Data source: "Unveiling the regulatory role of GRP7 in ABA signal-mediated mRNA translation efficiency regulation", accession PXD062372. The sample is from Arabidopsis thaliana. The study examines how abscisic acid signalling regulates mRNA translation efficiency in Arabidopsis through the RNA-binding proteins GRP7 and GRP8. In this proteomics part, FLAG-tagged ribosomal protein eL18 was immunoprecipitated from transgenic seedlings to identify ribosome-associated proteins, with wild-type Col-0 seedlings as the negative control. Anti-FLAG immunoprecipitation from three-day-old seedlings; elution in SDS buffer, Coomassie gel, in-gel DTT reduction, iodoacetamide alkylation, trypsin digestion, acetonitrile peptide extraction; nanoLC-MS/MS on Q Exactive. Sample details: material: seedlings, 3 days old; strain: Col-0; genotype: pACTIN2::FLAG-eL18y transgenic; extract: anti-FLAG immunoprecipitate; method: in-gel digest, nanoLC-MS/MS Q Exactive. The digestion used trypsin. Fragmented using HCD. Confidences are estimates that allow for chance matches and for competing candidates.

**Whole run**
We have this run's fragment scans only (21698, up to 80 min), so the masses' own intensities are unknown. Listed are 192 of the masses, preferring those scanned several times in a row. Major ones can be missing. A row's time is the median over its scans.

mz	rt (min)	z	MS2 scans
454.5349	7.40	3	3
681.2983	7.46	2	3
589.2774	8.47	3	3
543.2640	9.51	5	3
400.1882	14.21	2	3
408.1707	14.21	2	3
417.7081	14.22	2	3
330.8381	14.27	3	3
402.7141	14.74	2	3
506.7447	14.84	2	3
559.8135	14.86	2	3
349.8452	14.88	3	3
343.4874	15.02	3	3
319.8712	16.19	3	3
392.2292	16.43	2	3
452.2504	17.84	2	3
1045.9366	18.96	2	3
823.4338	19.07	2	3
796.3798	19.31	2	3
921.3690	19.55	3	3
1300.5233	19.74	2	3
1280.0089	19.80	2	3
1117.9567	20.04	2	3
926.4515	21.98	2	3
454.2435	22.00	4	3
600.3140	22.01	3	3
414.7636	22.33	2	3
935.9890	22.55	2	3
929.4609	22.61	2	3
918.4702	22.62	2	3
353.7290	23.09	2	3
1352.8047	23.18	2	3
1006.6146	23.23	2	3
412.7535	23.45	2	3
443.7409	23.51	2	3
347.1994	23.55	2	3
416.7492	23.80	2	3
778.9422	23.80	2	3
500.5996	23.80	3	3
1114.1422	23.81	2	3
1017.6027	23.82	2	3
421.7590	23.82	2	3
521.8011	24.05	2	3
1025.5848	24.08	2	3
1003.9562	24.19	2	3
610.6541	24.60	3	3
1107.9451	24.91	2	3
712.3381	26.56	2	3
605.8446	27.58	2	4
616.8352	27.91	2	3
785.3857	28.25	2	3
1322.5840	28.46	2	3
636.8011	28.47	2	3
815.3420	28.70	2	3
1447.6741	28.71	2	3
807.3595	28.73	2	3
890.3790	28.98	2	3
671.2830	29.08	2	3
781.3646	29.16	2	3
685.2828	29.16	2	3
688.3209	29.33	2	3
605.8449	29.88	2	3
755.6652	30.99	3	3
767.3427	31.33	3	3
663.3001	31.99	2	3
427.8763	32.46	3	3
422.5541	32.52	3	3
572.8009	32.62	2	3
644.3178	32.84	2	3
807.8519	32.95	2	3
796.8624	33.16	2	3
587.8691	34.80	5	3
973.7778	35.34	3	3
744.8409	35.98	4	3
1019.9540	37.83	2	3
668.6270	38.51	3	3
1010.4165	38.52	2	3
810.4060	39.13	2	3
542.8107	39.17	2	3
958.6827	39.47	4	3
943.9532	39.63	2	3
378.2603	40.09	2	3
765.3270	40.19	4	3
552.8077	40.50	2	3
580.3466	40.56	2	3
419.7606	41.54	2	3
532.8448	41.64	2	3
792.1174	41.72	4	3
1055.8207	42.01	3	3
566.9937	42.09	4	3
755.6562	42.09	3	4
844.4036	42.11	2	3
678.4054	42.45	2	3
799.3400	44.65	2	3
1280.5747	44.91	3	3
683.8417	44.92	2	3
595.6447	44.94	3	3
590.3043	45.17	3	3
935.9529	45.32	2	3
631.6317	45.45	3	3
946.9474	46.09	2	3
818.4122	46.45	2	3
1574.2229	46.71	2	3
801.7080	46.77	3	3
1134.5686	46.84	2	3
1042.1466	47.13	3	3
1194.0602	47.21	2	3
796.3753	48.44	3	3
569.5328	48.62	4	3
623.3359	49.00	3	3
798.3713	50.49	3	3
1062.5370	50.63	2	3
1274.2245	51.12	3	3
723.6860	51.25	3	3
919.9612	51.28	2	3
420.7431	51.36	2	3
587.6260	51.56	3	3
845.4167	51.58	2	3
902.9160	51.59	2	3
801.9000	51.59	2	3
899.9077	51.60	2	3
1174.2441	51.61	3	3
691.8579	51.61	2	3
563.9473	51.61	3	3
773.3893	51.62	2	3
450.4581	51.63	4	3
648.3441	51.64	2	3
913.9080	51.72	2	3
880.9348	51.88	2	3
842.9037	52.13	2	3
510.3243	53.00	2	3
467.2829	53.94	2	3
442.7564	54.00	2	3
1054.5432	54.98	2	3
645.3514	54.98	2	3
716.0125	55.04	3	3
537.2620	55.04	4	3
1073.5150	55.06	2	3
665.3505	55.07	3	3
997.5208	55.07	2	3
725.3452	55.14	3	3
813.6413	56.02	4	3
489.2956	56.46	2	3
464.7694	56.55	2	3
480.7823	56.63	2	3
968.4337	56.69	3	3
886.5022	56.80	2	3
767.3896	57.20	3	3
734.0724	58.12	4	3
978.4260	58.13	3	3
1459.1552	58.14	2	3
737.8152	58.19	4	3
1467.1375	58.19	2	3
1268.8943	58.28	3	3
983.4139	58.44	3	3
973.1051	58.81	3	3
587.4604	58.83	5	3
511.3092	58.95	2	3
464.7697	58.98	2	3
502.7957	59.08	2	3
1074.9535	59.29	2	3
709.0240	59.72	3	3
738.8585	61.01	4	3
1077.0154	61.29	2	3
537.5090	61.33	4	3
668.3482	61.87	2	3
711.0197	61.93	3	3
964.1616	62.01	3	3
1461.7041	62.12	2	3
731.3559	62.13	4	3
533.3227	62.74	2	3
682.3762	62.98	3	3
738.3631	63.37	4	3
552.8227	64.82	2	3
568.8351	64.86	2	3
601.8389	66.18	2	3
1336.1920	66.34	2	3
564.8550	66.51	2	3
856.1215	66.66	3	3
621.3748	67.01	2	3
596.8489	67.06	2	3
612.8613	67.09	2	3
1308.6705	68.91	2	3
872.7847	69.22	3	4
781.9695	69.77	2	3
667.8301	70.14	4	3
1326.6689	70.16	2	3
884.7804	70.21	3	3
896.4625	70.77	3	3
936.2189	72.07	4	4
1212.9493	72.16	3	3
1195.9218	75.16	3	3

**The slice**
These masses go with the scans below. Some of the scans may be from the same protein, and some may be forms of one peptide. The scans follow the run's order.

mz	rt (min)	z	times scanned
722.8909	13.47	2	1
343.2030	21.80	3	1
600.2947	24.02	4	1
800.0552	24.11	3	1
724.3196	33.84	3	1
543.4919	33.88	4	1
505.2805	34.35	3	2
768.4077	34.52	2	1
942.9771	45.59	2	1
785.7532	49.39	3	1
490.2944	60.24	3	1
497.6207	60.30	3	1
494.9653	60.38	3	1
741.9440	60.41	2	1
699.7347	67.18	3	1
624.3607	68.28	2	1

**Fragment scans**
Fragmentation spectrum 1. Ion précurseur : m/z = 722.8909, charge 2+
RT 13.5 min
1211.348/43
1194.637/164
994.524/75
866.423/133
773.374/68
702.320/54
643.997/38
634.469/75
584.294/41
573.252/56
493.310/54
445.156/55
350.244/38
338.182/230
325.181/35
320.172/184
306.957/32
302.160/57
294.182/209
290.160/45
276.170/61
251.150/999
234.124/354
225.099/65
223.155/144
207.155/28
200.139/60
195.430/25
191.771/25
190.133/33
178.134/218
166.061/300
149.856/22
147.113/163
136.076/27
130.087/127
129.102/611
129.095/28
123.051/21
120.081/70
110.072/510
Call: LHSIKDEEAKFK - confident, 99%
From: Small ribosomal subunit protein eS4z (RPS4A, Q93VH9) (or a close relative)
Fragment ions:
- 110.072: imm. H
- 120.081: imm. F
- 129.102: y1-H2O
- 130.087: y1-NH3
- 147.113: y1
- 200.139: AK internal
- 223.155: a2
- 225.099: HS internal
- 251.150: b2
- 276.170: y2-H2O
- 294.182: y2
- 320.172: b3-H2O
- 338.182: b3
- 445.156: DEEA internal
- 493.310: y4
- 866.423: y7
- 994.524: y8
- 1194.637: y10

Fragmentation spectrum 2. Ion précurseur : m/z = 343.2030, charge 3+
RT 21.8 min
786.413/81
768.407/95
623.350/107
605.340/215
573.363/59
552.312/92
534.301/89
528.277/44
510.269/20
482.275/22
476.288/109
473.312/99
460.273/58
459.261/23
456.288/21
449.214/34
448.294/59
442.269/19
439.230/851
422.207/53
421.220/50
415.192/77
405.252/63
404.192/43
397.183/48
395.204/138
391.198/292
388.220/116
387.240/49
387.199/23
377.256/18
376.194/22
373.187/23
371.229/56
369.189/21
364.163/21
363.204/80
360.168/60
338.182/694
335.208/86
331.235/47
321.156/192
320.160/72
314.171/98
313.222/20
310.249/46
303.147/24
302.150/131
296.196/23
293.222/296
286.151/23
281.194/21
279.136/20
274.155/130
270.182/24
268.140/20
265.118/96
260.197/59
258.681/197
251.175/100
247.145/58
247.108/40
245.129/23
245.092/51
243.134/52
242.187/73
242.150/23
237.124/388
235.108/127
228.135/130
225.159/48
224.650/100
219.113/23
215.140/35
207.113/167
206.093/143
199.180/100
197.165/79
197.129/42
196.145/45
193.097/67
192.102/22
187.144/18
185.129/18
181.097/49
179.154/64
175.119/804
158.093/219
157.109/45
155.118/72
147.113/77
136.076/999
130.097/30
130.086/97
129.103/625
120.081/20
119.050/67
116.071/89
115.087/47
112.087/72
Call: LKYALTYR - confident, 99%
From: Small ribosomal subunit protein eS4z (RPS4A, Q93VH9) (or a close relative)
Fragment ions:
- 112.087: imm. R-NH3
- 136.076: imm. Y
- 157.109: y1-H2O
- 158.093: y1-NH3
- 175.119: y1
- 185.129: AL internal
- 187.144: LT-CO internal
- 197.129: LT-H2O internal
- 207.113: YA-CO internal
- 215.140: LT internal
- 225.159: b2-NH3
- 235.108: YA internal
- 237.124: TY-CO internal
- 242.187: b2
- 247.108: TY-H2O internal
- 265.118: TY internal
- 321.156: y2-NH3
- 338.182: y2
- 363.204: KYA internal
- 377.256: a3
- 387.240: b3-H2O
- 388.220: b3-NH3
- 405.252: b3
- 421.220: y3-H2O
- 422.207: y3-NH3
- 439.230: y3
- 448.294: a4
- 459.261: b4-NH3
- 476.288: b4
- 534.301: y4-H2O
- 552.312: y4
- 605.340: y5-H2O
- 623.350: y5
- 768.407: y6-H2O
- 786.413: y6

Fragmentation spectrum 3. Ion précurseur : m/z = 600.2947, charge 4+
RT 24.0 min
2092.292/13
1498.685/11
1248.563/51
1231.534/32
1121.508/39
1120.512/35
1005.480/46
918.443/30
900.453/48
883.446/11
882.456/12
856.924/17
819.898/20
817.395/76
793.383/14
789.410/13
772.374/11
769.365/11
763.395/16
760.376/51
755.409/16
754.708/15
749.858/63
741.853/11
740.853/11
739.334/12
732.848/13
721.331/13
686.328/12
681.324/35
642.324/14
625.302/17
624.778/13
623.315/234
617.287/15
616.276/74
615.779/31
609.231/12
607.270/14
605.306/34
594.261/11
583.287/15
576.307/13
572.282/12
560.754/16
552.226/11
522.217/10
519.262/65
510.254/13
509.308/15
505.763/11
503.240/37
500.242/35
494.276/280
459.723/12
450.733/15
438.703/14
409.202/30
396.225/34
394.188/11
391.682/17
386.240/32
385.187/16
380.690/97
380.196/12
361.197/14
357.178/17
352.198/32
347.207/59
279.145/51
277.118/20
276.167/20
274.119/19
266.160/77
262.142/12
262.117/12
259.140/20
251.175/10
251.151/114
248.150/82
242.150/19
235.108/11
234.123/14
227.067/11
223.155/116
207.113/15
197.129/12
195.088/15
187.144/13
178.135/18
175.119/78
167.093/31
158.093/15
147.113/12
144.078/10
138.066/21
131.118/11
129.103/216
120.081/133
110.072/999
Call: HKGSFETIHIQDSTGHEFATR - confident, 99%
From: Small ribosomal subunit protein eS4z (RPS4A, Q93VH9) (or a close relative)
Fragment ions:
- 110.072: imm. H
- 120.081: imm. F
- 158.093: y1-NH3
- 167.093: GH-CO internal
- 175.119: y1
- 195.088: GH internal
- 207.113: SF-CO internal
- 223.155: IH-CO internal
- 235.108: SF internal
- 242.150: IQ internal
- 248.150: b2-H2O
- 251.151: IH internal
- 259.140: y2-NH3
- 266.160: b2
- 276.167: y2
- 277.118: FE internal
- 279.145: b5^2+
- 347.207: y3
- 352.198: TIH internal
- 357.178: IQD internal
- 380.690: y6^2+
- 385.187: b7-H2O^2+
- 394.188: b7^2+
- 409.202: y7^2+
- 450.733: b8^2+
- 459.723: y8^2+
- 494.276: y4
- 500.242: y13^3+
- 503.240: y9^2+
- 510.254: b9-H2O^2+
- 519.262: b9^2+
- 560.754: y10^2+
- 605.306: y5-H2O
- 615.779: y11-H2O^2+
- 616.276: y11-NH3^2+
- 623.315: y5
- 624.778: y11^2+
- 681.324: y12^2+
- 686.328: b6
- 740.853: b13^2+
- 749.858: y13^2+
- 760.376: y6
- 769.365: b7-H2O
- 817.395: y7
- 819.898: b15^2+
- 856.924: y15^2+
- 882.456: b8-H2O
- 883.446: b8-NH3
- 900.453: b8
- 918.443: y8
- 1005.480: y9
- 1120.512: y10
- 1121.508: y10 13C
- 1231.534: y11-NH3
- 1248.563: y11
- 1498.685: y13

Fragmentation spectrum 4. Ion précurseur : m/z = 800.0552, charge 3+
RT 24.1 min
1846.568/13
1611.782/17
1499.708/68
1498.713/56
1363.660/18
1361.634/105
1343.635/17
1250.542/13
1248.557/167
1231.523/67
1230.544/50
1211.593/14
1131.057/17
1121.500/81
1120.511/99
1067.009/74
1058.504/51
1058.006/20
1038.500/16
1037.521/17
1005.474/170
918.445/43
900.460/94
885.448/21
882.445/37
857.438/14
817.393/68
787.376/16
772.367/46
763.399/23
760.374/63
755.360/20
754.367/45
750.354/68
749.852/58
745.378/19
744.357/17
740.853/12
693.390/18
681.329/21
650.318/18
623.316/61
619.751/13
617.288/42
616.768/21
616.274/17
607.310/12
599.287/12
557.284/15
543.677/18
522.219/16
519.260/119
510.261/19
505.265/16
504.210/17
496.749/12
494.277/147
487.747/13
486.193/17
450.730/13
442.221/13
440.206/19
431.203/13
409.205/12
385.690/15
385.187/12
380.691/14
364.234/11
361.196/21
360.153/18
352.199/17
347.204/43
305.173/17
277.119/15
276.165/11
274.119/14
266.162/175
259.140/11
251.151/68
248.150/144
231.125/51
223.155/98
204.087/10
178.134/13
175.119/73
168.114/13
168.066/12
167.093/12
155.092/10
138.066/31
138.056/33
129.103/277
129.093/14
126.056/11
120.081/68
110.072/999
Same neutral mass as scan 3, at another charge and at about the same time. Recurring here: that scan's y7^2+, y8, y9, y10, y11, y12^2+, y13 and y13^2+.
Call: HKGSFETIHIQDSTGHEFATR - confident, 99%
From: Small ribosomal subunit protein eS4z (RPS4A, Q93VH9) (or a close relative)
Fragment ions:
- 110.072: imm. H
- 120.081: imm. F
- 175.119: y1
- 223.155: IH-CO internal
- 248.150: b2-H2O
- 251.151: IH internal
- 259.140: y2-NH3
- 266.162: b2
- 276.165: y2
- 277.119: FE internal
- 305.173: b3-H2O
- 347.204: y3
- 352.199: TIH internal
- 364.234: IHI internal
- 380.691: y6^2+
- 385.187: b7-H2O^2+
- 409.205: y7^2+
- 442.221: b8-NH3^2+
- 450.730: b8^2+
- 494.277: y4
- 510.261: b9-H2O^2+
- 519.260: b9^2+
- 557.284: b5
- 616.274: y11-NH3^2+
- 623.316: y5
- 681.329: y12^2+
- 740.853: b13^2+
- 749.852: y13^2+
- 750.354: y13^2+ 13C
- 754.367: y20^3+
- 760.374: y6
- 787.376: b7
- 817.393: y7
- 882.445: b8-H2O
- 900.460: b8
- 918.445: y8
- 1005.474: y9
- 1037.521: b9
- 1038.500: y18^2+
- 1058.006: y19-H2O^2+
- 1058.504: y19-NH3^2+
- 1067.009: y19^2+
- 1120.511: y10
- 1131.057: y20^2+
- 1230.544: y11-H2O
- 1231.523: y11-NH3
- 1248.557: y11
- 1343.635: y12-H2O
- 1361.634: y12
- 1498.713: y13
- 1499.708: y13 13C
- 1611.782: y14

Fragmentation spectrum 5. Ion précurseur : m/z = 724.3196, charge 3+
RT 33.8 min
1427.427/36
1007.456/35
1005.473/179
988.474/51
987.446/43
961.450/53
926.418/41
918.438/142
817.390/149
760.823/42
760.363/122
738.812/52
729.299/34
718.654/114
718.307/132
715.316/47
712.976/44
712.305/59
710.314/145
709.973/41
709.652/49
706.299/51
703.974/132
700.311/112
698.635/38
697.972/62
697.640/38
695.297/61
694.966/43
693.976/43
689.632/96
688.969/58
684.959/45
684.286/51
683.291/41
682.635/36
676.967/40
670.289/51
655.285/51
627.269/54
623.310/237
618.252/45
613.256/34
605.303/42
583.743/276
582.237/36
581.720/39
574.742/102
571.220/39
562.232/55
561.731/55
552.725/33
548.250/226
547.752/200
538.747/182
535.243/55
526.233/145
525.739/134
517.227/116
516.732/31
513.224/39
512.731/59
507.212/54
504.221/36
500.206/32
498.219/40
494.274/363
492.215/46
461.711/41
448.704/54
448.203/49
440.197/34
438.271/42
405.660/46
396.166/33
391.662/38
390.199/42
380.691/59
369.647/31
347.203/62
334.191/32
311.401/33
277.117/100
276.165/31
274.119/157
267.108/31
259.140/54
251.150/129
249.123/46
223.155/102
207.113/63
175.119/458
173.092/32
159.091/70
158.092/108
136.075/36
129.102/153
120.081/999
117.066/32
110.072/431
Against scan 4, the neutral mass is about 227.21 Da lighter. Shared peaks include that scan's y3, y4, y5, y6, y6^2+, y7, y8 and y9. Shifted by that mass, divided by the ion's charge: scan 4's b9^2+ to 405.660 (b7^2+ here).
Call: GSFETIHIQDSTGHEFATR and a calcium ion in place of two protons (+37.947 Da), position not fixed by the fragments - fairly confident, 90%
From: Small ribosomal subunit protein eS4z (RPS4A, Q93VH9) (or a close relative)
Fragment ions:
- 110.072: imm. H
- 117.066: a2
- 120.081: imm. F
- 158.092: y1-NH3
- 173.092: AT internal
- 175.119: y1
- 223.155: IH-CO internal
- 249.123: EF-CO internal
- 251.150: IH internal
- 259.140: y2-NH3
- 267.108: HE internal
- 274.119: b3-H2O
- 276.165: y2
- 277.117: EF internal
- 347.203: y3
- 380.691: y6^2+
- 405.660: b7^2+
- 494.274: y4
- 517.227: b9-H2O^2+
- 526.233: b9^2+
- 574.742: b10-H2O^2+
- 583.743: b10^2+
- 605.303: y5-H2O
- 618.252: b11-H2O^2+
- 623.310: y5
- 627.269: b11^2+
- 706.299: b13^2+
- 718.307: p-H2O^3+
- 718.654: p-NH3^3+
- 760.363: y6
- 817.390: y7
- 918.438: y8
- 987.446: y9-H2O
- 1005.473: y9

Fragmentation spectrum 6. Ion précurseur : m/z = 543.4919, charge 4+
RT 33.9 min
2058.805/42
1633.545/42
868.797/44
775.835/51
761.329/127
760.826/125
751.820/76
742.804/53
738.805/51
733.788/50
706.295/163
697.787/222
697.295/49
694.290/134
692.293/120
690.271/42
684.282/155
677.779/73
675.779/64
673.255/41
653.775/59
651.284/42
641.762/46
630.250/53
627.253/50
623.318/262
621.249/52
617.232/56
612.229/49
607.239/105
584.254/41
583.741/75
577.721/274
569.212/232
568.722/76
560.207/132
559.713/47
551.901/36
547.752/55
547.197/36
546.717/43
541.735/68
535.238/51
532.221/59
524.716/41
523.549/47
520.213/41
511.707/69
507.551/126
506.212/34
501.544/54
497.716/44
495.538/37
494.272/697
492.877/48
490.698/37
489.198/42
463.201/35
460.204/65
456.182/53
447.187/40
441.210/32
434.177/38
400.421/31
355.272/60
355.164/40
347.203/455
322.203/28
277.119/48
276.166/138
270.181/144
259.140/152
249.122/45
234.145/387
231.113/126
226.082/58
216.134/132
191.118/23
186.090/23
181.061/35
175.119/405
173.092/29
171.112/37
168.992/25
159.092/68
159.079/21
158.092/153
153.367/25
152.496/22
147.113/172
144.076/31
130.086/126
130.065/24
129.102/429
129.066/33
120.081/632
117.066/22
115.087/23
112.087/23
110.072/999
Same neutral mass as scan 5, at another charge and at about the same time. Shared peaks include scan 5's b10^2+, b13^2+, y1, y2, y3, y4 and y5.
Call: GSFETIHIQDSTGHEFATR plus a calcium ion in place of two protons (+37.947 Da), site not determined - fairly confident, 90%
From: Small ribosomal subunit protein eS4z (RPS4A, Q93VH9) (or a close relative)
Fragment ions:
- 110.072: imm. H
- 112.087: imm. R-NH3
- 117.066: a2
- 120.081: imm. F
- 158.092: y1-NH3
- 173.092: AT internal
- 175.119: y1
- 249.122: EF-CO internal
- 259.140: y2-NH3
- 276.166: y2
- 277.119: EF internal
- 347.203: y3
- 494.272: y4
- 583.741: b10^2+
- 623.318: y5
- 627.253: b11^2+
- 673.255: b6
- 677.779: b12^2+
- 697.295: b13-H2O^2+
- 697.787: b13-NH3^2+
- 706.295: b13^2+

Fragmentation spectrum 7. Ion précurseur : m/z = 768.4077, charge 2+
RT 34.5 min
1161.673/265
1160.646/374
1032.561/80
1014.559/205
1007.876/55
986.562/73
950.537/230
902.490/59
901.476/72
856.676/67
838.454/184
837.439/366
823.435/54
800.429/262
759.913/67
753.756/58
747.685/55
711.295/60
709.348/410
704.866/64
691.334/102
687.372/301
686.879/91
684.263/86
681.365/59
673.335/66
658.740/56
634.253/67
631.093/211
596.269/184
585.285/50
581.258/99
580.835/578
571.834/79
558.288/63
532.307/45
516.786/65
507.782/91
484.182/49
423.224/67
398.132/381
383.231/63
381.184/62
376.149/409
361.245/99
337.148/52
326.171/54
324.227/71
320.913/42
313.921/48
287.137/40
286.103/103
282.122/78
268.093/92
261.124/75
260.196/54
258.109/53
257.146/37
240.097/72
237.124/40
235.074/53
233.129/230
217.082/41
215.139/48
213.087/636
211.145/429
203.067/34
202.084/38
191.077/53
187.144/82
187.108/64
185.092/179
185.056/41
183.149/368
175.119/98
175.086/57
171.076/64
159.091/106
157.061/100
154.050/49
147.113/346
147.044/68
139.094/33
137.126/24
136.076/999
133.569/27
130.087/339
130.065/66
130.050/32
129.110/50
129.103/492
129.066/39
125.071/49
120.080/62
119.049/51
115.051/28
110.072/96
Call: YPDPLIKPNDTIK plus a sodium ion in place of a proton (+21.982 Da), site not determined - fairly confident, 90%
From: Small ribosomal subunit protein eS4z (RPS4A, Q93VH9) (or a close relative)
Fragment ions:
- 129.103: y1-H2O
- 130.087: y1-NH3
- 136.076: imm. Y
- 147.113: y1
- 233.129: a2
- 260.196: y2
- 261.124: b2
- 324.227: PLI internal
- 326.171: DPL internal
- 361.245: y3
- 376.149: b3
- 423.224: PDPL internal
- 532.307: y9^2+
- 571.834: y10-H2O^2+
- 580.835: y10^2+
- 681.365: b6-H2O
- 686.879: y12^2+
- 691.334: y6-H2O
- 709.348: y6
- 837.439: y7
- 950.537: y8
- 1160.646: y10

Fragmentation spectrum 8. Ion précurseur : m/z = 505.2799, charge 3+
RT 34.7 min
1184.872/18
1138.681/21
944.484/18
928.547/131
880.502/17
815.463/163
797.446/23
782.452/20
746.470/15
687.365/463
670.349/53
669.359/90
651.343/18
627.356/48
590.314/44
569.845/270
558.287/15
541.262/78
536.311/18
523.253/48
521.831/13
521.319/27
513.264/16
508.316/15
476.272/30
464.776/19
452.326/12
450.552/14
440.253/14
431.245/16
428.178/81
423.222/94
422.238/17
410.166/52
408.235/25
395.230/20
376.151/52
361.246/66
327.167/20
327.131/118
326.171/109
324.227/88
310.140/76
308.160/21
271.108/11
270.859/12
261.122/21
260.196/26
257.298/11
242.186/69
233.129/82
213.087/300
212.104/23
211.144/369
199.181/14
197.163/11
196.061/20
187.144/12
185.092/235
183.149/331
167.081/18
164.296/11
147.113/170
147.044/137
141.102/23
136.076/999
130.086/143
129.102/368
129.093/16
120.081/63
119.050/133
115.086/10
Compared with scan 7, this peptide measures about 21.98 Da lighter. The peaks in common include that scan's b2, b3, y1, y2 and y3. Moved by the same mass, divided by the ion's charge: that scan's y6 to 687.365, y7 to 815.463, y8 to 928.547, y9^2+ to 521.319, y10 to 1138.681.
Call: YPDPLIKPNDTIK - confident, 99%
From: Small ribosomal subunit protein eS4z (RPS4A, Q93VH9) (or a close relative)
Fragment ions:
- 129.102: y1-H2O
- 130.086: y1-NH3
- 136.076: imm. Y
- 147.113: y1
- 183.149: PL-CO internal
- 185.092: PD-CO internal
- 211.144: PL internal
- 212.104: PN internal
- 213.087: PD internal
- 233.129: a2
- 242.186: y2-H2O
- 260.196: y2
- 261.122: b2
- 310.140: PDP internal
- 324.227: PLI internal
- 326.171: DPL internal
- 327.131: PND internal
- 361.246: y3
- 376.151: b3
- 408.235: y7^2+
- 423.222: PDPL internal
- 428.178: PNDT internal
- 452.326: PLIK internal
- 464.776: y8^2+
- 476.272: y4
- 521.319: y9^2+
- 536.311: PDPLI internal
- 541.262: PNDTI internal
- 569.845: y10^2+
- 590.314: y5
- 627.356: y11^2+
- 669.359: y6-H2O
- 687.365: y6
- 797.446: y7-H2O
- 815.463: y7
- 928.547: y8
- 1138.681: y10

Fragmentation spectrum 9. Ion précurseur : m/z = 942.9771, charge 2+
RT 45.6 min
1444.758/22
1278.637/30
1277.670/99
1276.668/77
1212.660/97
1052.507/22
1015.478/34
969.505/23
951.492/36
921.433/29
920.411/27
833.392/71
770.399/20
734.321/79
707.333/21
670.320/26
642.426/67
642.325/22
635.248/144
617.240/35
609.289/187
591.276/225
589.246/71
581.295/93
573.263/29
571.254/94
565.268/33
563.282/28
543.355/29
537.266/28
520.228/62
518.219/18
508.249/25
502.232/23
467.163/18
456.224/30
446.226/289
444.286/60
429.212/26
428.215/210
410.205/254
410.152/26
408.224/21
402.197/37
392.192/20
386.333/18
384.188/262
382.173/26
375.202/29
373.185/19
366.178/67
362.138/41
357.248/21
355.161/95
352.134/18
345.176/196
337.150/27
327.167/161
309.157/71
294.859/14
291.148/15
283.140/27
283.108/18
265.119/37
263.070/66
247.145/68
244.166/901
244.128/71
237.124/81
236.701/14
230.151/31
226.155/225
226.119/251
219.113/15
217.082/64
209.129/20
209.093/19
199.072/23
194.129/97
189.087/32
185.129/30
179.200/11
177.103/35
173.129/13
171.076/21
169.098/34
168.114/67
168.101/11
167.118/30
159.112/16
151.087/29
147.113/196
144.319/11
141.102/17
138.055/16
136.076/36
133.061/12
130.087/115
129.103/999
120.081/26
Call: TDKTYPAGFM(ox)DVVSIPK - confident, 99%
From: Small ribosomal subunit protein eS4z (RPS4A, Q93VH9) (or a close relative)
Fragment ions:
- 120.081: imm. F
- 129.103: y1-H2O
- 130.087: y1-NH3
- 136.076: imm. Y
- 147.113: y1
- 189.087: a2
- 199.072: b2-H2O
- 217.082: b2
- 226.119: PAG internal
- 226.155: y2-H2O
- 244.166: y2
- 327.167: b3-H2O
- 345.176: b3
- 352.134: GFM(ox) internal
- 357.248: y3
- 362.138: M(ox)DV internal
- 428.215: b4-H2O
- 444.286: y4
- 446.226: b4
- 467.163: GFM(ox)D internal
- 543.355: y5
- 581.295: y11-H2O^2+
- 591.276: b5-H2O
- 609.289: b5
- 635.248: PAGFM(ox)D internal
- 642.426: y6
- 1212.660: y12-CH4SO
- 1276.668: y12
- 1277.670: y12 13C

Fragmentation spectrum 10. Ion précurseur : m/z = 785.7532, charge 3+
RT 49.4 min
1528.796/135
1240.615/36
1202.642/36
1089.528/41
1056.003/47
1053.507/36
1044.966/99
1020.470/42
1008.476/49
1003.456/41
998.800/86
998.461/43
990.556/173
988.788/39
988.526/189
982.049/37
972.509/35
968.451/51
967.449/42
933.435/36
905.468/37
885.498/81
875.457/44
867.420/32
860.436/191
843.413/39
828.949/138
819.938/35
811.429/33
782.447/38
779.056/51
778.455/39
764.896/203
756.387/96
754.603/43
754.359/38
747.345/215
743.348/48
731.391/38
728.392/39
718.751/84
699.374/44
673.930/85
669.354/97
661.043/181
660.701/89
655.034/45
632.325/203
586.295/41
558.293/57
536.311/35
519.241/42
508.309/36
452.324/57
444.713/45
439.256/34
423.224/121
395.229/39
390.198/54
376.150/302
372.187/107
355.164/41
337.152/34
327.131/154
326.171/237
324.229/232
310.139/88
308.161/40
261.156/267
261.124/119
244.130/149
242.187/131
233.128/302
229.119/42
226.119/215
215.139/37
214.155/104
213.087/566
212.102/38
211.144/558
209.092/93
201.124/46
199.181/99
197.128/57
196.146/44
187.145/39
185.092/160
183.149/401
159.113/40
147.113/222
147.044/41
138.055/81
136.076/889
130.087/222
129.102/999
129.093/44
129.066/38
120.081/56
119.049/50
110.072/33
Against scan 8, this peptide measures about 841.42 Da heavier. Shared peaks include that scan's b2, b3 and y1. Shifted by that mass, divided by the ion's charge: scan 8's y6 to 1528.796 (y13 here), y7^2+ to 828.949 (y14^2+ here), y8^2+ to 885.498 (y15^2+ here), y10^2+ to 990.556 (y17^2+ here).
Call: YPDPLIKPNDTIKLDLEENK - confident, 99%
From: Small ribosomal subunit protein eS4z (RPS4A, Q93VH9) (or a close relative)
Fragment ions:
- 129.102: y1-H2O
- 130.087: y1-NH3
- 136.076: imm. Y
- 147.113: y1
- 233.128: a2
- 244.130: y2-NH3
- 261.124: b2
- 261.156: y2
- 310.139: PDP internal
- 324.229: PLI internal
- 326.171: DPL internal
- 327.131: PND internal
- 372.187: y3-H2O
- 376.150: b3
- 390.198: y3
- 423.224: PDPL internal
- 439.256: DPLI internal
- 452.324: PLIK internal
- 519.241: y4
- 536.311: PDPLI internal
- 558.293: a5
- 586.295: b5
- 632.325: y5
- 660.701: y17^3+
- 669.354: PNDTIK internal
- 699.374: b6
- 747.345: y6
- 756.387: y13-NH3^2+
- 764.896: y13^2+
- 819.938: y14-H2O^2+
- 828.949: y14^2+
- 843.413: y7-NH3
- 860.436: y7
- 885.498: y15^2+
- 982.049: y17-NH3^2+
- 988.526: y8
- 990.556: y17^2+
- 1528.796: y13

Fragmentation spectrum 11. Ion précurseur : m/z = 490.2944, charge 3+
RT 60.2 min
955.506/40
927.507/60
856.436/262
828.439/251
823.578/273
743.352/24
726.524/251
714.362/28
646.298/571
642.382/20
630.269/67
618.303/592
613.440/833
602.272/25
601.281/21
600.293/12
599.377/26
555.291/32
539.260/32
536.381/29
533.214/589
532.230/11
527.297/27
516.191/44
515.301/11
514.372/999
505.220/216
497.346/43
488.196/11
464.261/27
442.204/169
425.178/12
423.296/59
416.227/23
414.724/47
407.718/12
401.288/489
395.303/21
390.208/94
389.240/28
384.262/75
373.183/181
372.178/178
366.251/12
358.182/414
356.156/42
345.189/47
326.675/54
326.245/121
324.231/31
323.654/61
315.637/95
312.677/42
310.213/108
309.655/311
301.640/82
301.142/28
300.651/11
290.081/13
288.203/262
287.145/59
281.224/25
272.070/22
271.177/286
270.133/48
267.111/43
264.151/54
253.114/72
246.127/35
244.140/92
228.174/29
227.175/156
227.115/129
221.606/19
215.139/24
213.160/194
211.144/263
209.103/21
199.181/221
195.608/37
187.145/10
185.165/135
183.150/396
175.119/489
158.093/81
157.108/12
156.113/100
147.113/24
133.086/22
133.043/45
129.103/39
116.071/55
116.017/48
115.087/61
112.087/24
Call: SREC(cam)LPLVLIIR - confident, 99%
From: Small ribosomal subunit protein eS4z (RPS4A, Q93VH9) (or a close relative)
Fragment ions:
- 112.087: imm. R-NH3
- 133.043: imm. C(cam)
- 157.108: y1-H2O
- 158.093: y1-NH3
- 175.119: y1
- 183.150: LP-CO internal
- 185.165: LV-CO internal
- 199.181: LI-CO internal
- 211.144: LP internal
- 213.160: LV internal
- 227.115: b2-NH3
- 227.175: LI internal
- 244.140: b2
- 267.111: b4^2+
- 271.177: y2-NH3
- 272.070: EC(cam)-H2O internal
- 288.203: y2
- 290.081: EC(cam) internal
- 310.213: PLV internal
- 323.654: b5^2+
- 324.231: LPL internal
- 326.245: LVL internal
- 345.189: a3
- 356.156: b3-NH3
- 372.178: b6^2+
- 373.183: b3
- 384.262: y3-NH3
- 401.288: y3
- 423.296: LPLV internal
- 497.346: y4-NH3
- 505.220: a4
- 514.372: y4
- 516.191: b4-NH3
- 533.214: b4
- 536.381: PLVLI internal
- 613.440: y5
- 618.303: a5
- 646.298: b5
- 726.524: y6
- 743.352: b6
- 823.578: y7
- 828.439: a7
- 856.436: b7
- 927.507: a8
- 955.506: b8

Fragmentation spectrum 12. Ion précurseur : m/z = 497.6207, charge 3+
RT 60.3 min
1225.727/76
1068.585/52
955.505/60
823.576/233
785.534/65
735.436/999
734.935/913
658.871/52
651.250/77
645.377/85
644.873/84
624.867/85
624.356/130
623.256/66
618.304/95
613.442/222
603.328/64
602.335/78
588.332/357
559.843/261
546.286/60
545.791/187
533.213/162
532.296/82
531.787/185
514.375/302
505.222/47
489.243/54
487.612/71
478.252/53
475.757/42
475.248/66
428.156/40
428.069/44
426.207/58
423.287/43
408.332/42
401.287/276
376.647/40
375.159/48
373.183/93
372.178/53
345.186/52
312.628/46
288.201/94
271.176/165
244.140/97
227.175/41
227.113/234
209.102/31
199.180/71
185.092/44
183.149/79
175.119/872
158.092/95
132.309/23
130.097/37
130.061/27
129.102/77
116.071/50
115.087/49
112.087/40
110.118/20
Call: unidentified

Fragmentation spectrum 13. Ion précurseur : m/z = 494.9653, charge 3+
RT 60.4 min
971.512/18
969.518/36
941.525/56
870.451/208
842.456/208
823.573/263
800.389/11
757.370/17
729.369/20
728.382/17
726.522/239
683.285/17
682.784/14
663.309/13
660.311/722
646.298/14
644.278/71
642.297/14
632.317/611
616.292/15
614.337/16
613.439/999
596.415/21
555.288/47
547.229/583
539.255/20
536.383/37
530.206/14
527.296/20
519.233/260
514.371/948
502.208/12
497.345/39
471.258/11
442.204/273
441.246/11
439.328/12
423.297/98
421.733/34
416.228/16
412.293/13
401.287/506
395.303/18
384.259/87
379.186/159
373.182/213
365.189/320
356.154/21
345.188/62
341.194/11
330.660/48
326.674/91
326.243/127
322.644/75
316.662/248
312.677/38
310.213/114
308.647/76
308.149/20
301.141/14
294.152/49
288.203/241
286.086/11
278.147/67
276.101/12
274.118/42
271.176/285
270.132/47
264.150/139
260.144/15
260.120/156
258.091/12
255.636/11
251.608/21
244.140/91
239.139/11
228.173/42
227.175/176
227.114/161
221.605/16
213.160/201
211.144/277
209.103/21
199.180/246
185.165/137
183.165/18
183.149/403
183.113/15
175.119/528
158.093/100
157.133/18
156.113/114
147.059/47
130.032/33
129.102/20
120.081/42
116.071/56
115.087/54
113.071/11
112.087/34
Relative to scan 11, this peptide measures about 14.01 Da heavier. The peaks in common include that scan's b3, y1, y2, y3, y4, y5, y6 and y7. Moved by the same mass, divided by the ion's charge: that scan's b4 to 547.229, b4^2+ to 274.118, b5 to 660.311, b5^2+ to 330.660, b6 to 757.370.
Call: SREC(pam)LPLVLIIR - fairly confident, 90%
From: Small ribosomal subunit protein eS4z (RPS4A, Q93VH9) (or a close relative)
Fragment ions:
- 112.087: imm. R-NH3
- 158.093: y1-NH3
- 175.119: y1
- 183.149: LP-CO internal
- 185.165: LV-CO internal
- 199.180: LI-CO internal
- 211.144: LP internal
- 213.160: LV internal
- 227.114: b2-NH3
- 227.175: LI internal
- 244.140: b2
- 271.176: y2-NH3
- 274.118: b4^2+
- 288.203: y2
- 310.213: PLV internal
- 326.243: LVL internal
- 330.660: b5^2+
- 345.188: a3
- 356.154: b3-NH3
- 373.182: b3
- 379.186: b6^2+
- 384.259: y3-NH3
- 401.287: y3
- 412.293: y7^2+
- 423.297: LPLV internal
- 439.328: LVLI internal
- 497.345: y4-NH3
- 514.371: y4
- 519.233: a4
- 530.206: b4-NH3
- 536.383: PLVLI internal
- 547.229: b4
- 596.415: y5-NH3
- 613.439: y5
- 632.317: a5
- 642.297: b5-H2O
- 660.311: b5
- 726.522: y6
- 729.369: a6
- 757.370: b6
- 823.573: y7
- 842.456: a7
- 870.451: b7
- 941.525: a8
- 969.518: b8

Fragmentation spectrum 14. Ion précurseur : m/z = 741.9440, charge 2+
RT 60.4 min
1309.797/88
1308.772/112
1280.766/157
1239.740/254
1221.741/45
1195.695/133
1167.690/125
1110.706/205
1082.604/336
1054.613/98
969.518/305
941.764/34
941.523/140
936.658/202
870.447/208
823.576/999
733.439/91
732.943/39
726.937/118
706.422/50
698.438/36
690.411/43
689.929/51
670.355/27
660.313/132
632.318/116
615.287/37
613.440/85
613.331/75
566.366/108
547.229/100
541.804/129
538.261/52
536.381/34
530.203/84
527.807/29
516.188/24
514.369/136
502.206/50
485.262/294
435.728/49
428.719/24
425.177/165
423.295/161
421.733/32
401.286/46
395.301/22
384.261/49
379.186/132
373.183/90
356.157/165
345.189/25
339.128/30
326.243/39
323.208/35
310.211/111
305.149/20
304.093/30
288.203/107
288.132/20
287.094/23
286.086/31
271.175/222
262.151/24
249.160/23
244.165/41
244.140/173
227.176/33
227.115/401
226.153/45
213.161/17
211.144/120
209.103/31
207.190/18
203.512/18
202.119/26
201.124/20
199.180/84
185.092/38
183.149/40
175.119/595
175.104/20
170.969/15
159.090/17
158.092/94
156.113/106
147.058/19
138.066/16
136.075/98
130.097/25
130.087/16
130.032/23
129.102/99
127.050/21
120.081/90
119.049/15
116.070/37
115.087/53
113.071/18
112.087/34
Same neutral mass as scan 13, at another charge and at about the same time. Shared peaks include scan 13's b7, b8, y1, y2, y3, y4, y5 and y7.
Call: SREC(pam)LPLVLIIR - fairly confident, 90%
From: Small ribosomal subunit protein eS4z (RPS4A, Q93VH9) (or a close relative)
Fragment ions:
- 112.087: imm. R-NH3
- 158.092: y1-NH3
- 175.119: y1
- 183.149: LP-CO internal
- 199.180: LI-CO internal
- 211.144: LP internal
- 213.161: LV internal
- 227.115: b2-NH3
- 227.176: LI internal
- 244.140: b2
- 271.175: y2-NH3
- 288.203: y2
- 310.211: PLV internal
- 326.243: LVL internal
- 345.189: a3
- 356.157: b3-NH3
- 373.183: b3
- 379.186: b6^2+
- 384.261: y3-NH3
- 401.286: y3
- 423.295: LPLV internal
- 435.728: b7^2+
- 485.262: b8^2+
- 514.369: y4
- 530.203: b4-NH3
- 536.381: PLVLI internal
- 541.804: b9^2+
- 547.229: b4
- 613.440: y5
- 632.318: a5
- 660.313: b5
- 732.943: p-H2O^2+
- 823.576: y7
- 870.447: b7
- 936.658: y8
- 941.523: a8
- 969.518: b8
- 1054.613: a9
- 1082.604: b9
- 1110.706: y9
- 1167.690: a10
- 1195.695: b10
- 1221.741: y10-H2O
- 1239.740: y10
- 1308.772: b11

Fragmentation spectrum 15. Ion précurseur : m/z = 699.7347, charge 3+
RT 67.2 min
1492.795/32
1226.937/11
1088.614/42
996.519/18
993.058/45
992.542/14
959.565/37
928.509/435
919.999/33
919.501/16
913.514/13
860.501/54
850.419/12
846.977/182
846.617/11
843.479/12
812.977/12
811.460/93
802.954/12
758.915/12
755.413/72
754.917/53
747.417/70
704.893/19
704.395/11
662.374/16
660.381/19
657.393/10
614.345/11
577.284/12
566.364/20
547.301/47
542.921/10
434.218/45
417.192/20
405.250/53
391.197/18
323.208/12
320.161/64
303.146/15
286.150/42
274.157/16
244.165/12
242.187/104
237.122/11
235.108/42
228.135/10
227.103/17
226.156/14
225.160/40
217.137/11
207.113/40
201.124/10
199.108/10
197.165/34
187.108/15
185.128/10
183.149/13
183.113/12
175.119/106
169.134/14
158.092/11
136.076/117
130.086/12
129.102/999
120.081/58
Compared with scan 2, the neutral mass is about 1069.60 Da heavier. Recurring here: scan 2's b2, b3 and y1.
Call: LKYALTYREVISILMQR - confident, 99%
From: Small ribosomal subunit protein eS4z (RPS4A, Q93VH9) (or a close relative)
Fragment ions:
- 136.076: imm. Y
- 158.092: y1-NH3
- 175.119: y1
- 183.113: IS-H2O internal
- 185.128: AL internal
- 201.124: IS internal
- 207.113: YA-CO internal
- 225.160: b2-NH3
- 235.108: YA internal
- 242.187: b2
- 274.157: y4^2+
- 286.150: y2-NH3
- 405.250: b3
- 417.192: y3-NH3
- 434.218: y3
- 547.301: y4
- 614.345: y10-NH3^2+
- 660.381: y5
- 704.395: y11^2+
- 747.417: y6
- 754.917: y12^2+
- 755.413: y12^2+ 13C
- 802.954: y13-NH3^2+
- 811.460: y13^2+
- 843.479: y7-NH3
- 846.977: y14^2+
- 860.501: y7
- 919.501: y15-H2O^2+
- 919.999: y15-NH3^2+
- 928.509: y15^2+
- 959.565: y8
- 1088.614: y9

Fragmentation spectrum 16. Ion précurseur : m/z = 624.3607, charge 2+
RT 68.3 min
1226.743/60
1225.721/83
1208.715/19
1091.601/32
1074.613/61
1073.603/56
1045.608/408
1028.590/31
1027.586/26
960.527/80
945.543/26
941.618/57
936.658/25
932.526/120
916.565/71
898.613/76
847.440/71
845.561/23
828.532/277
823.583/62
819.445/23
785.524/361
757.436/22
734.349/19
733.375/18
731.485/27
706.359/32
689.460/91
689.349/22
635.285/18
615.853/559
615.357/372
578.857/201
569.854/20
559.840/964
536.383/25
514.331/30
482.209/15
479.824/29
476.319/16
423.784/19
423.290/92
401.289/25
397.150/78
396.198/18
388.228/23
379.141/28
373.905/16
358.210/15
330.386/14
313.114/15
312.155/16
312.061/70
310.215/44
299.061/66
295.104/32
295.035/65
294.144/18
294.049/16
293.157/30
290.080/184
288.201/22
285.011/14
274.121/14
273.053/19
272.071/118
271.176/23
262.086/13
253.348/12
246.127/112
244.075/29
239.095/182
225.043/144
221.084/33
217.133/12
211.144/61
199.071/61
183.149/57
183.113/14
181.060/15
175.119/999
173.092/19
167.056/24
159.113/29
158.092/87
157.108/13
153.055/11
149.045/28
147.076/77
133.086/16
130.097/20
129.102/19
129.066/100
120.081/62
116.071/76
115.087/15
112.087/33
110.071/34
Call: unknown

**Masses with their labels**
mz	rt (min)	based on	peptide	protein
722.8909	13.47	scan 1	LHSIKDEEAKFK	RPS4A (or a close relative)
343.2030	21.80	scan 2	LKYALTYR	RPS4A (or a close relative)
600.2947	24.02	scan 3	HKGSFETIHIQDSTGHEFATR	RPS4A (or a close relative)
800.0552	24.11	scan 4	HKGSFETIHIQDSTGHEFATR	RPS4A (or a close relative)
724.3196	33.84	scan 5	GSFETIHIQDSTGHEFATR with a calcium ion in place of two protons (+37.947 Da); the site is not settled	RPS4A (or a close relative)
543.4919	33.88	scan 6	GSFETIHIQDSTGHEFATR plus a calcium ion in place of two protons (+37.947 Da), site not determined	RPS4A (or a close relative)
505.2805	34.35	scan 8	YPDPLIKPNDTIK	RPS4A (or a close relative)
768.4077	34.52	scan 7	YPDPLIKPNDTIK + a sodium ion in place of a proton (+21.982 Da) (site open)	RPS4A (or a close relative)
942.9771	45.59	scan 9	TDKTYPAGFM(ox)DVVSIPK	RPS4A (or a close relative)
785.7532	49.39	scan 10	YPDPLIKPNDTIKLDLEENK	RPS4A (or a close relative)
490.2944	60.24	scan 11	SREC(cam)LPLVLIIR	RPS4A (or a close relative)
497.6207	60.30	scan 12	not assigned	-
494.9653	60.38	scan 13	SREC(pam)LPLVLIIR	RPS4A (or a close relative)
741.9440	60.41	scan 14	SREC(pam)LPLVLIIR	RPS4A (or a close relative)
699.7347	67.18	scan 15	LKYALTYREVISILMQR	RPS4A (or a close relative)
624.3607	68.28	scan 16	not assigned	-

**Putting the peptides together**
- Scans 1, 2, 3, 4, 5, 6, 7, 8, 9, 10, 11, 13, 14 and 15: 9 peptides of Small ribosomal subunit protein eS4z (RPS4A, Q93VH9). These scans cover residues 38-49, 52-68, 78-94, 111-122, 149-168 and 201-221 of its 261 residues. Each could also come from a close relative.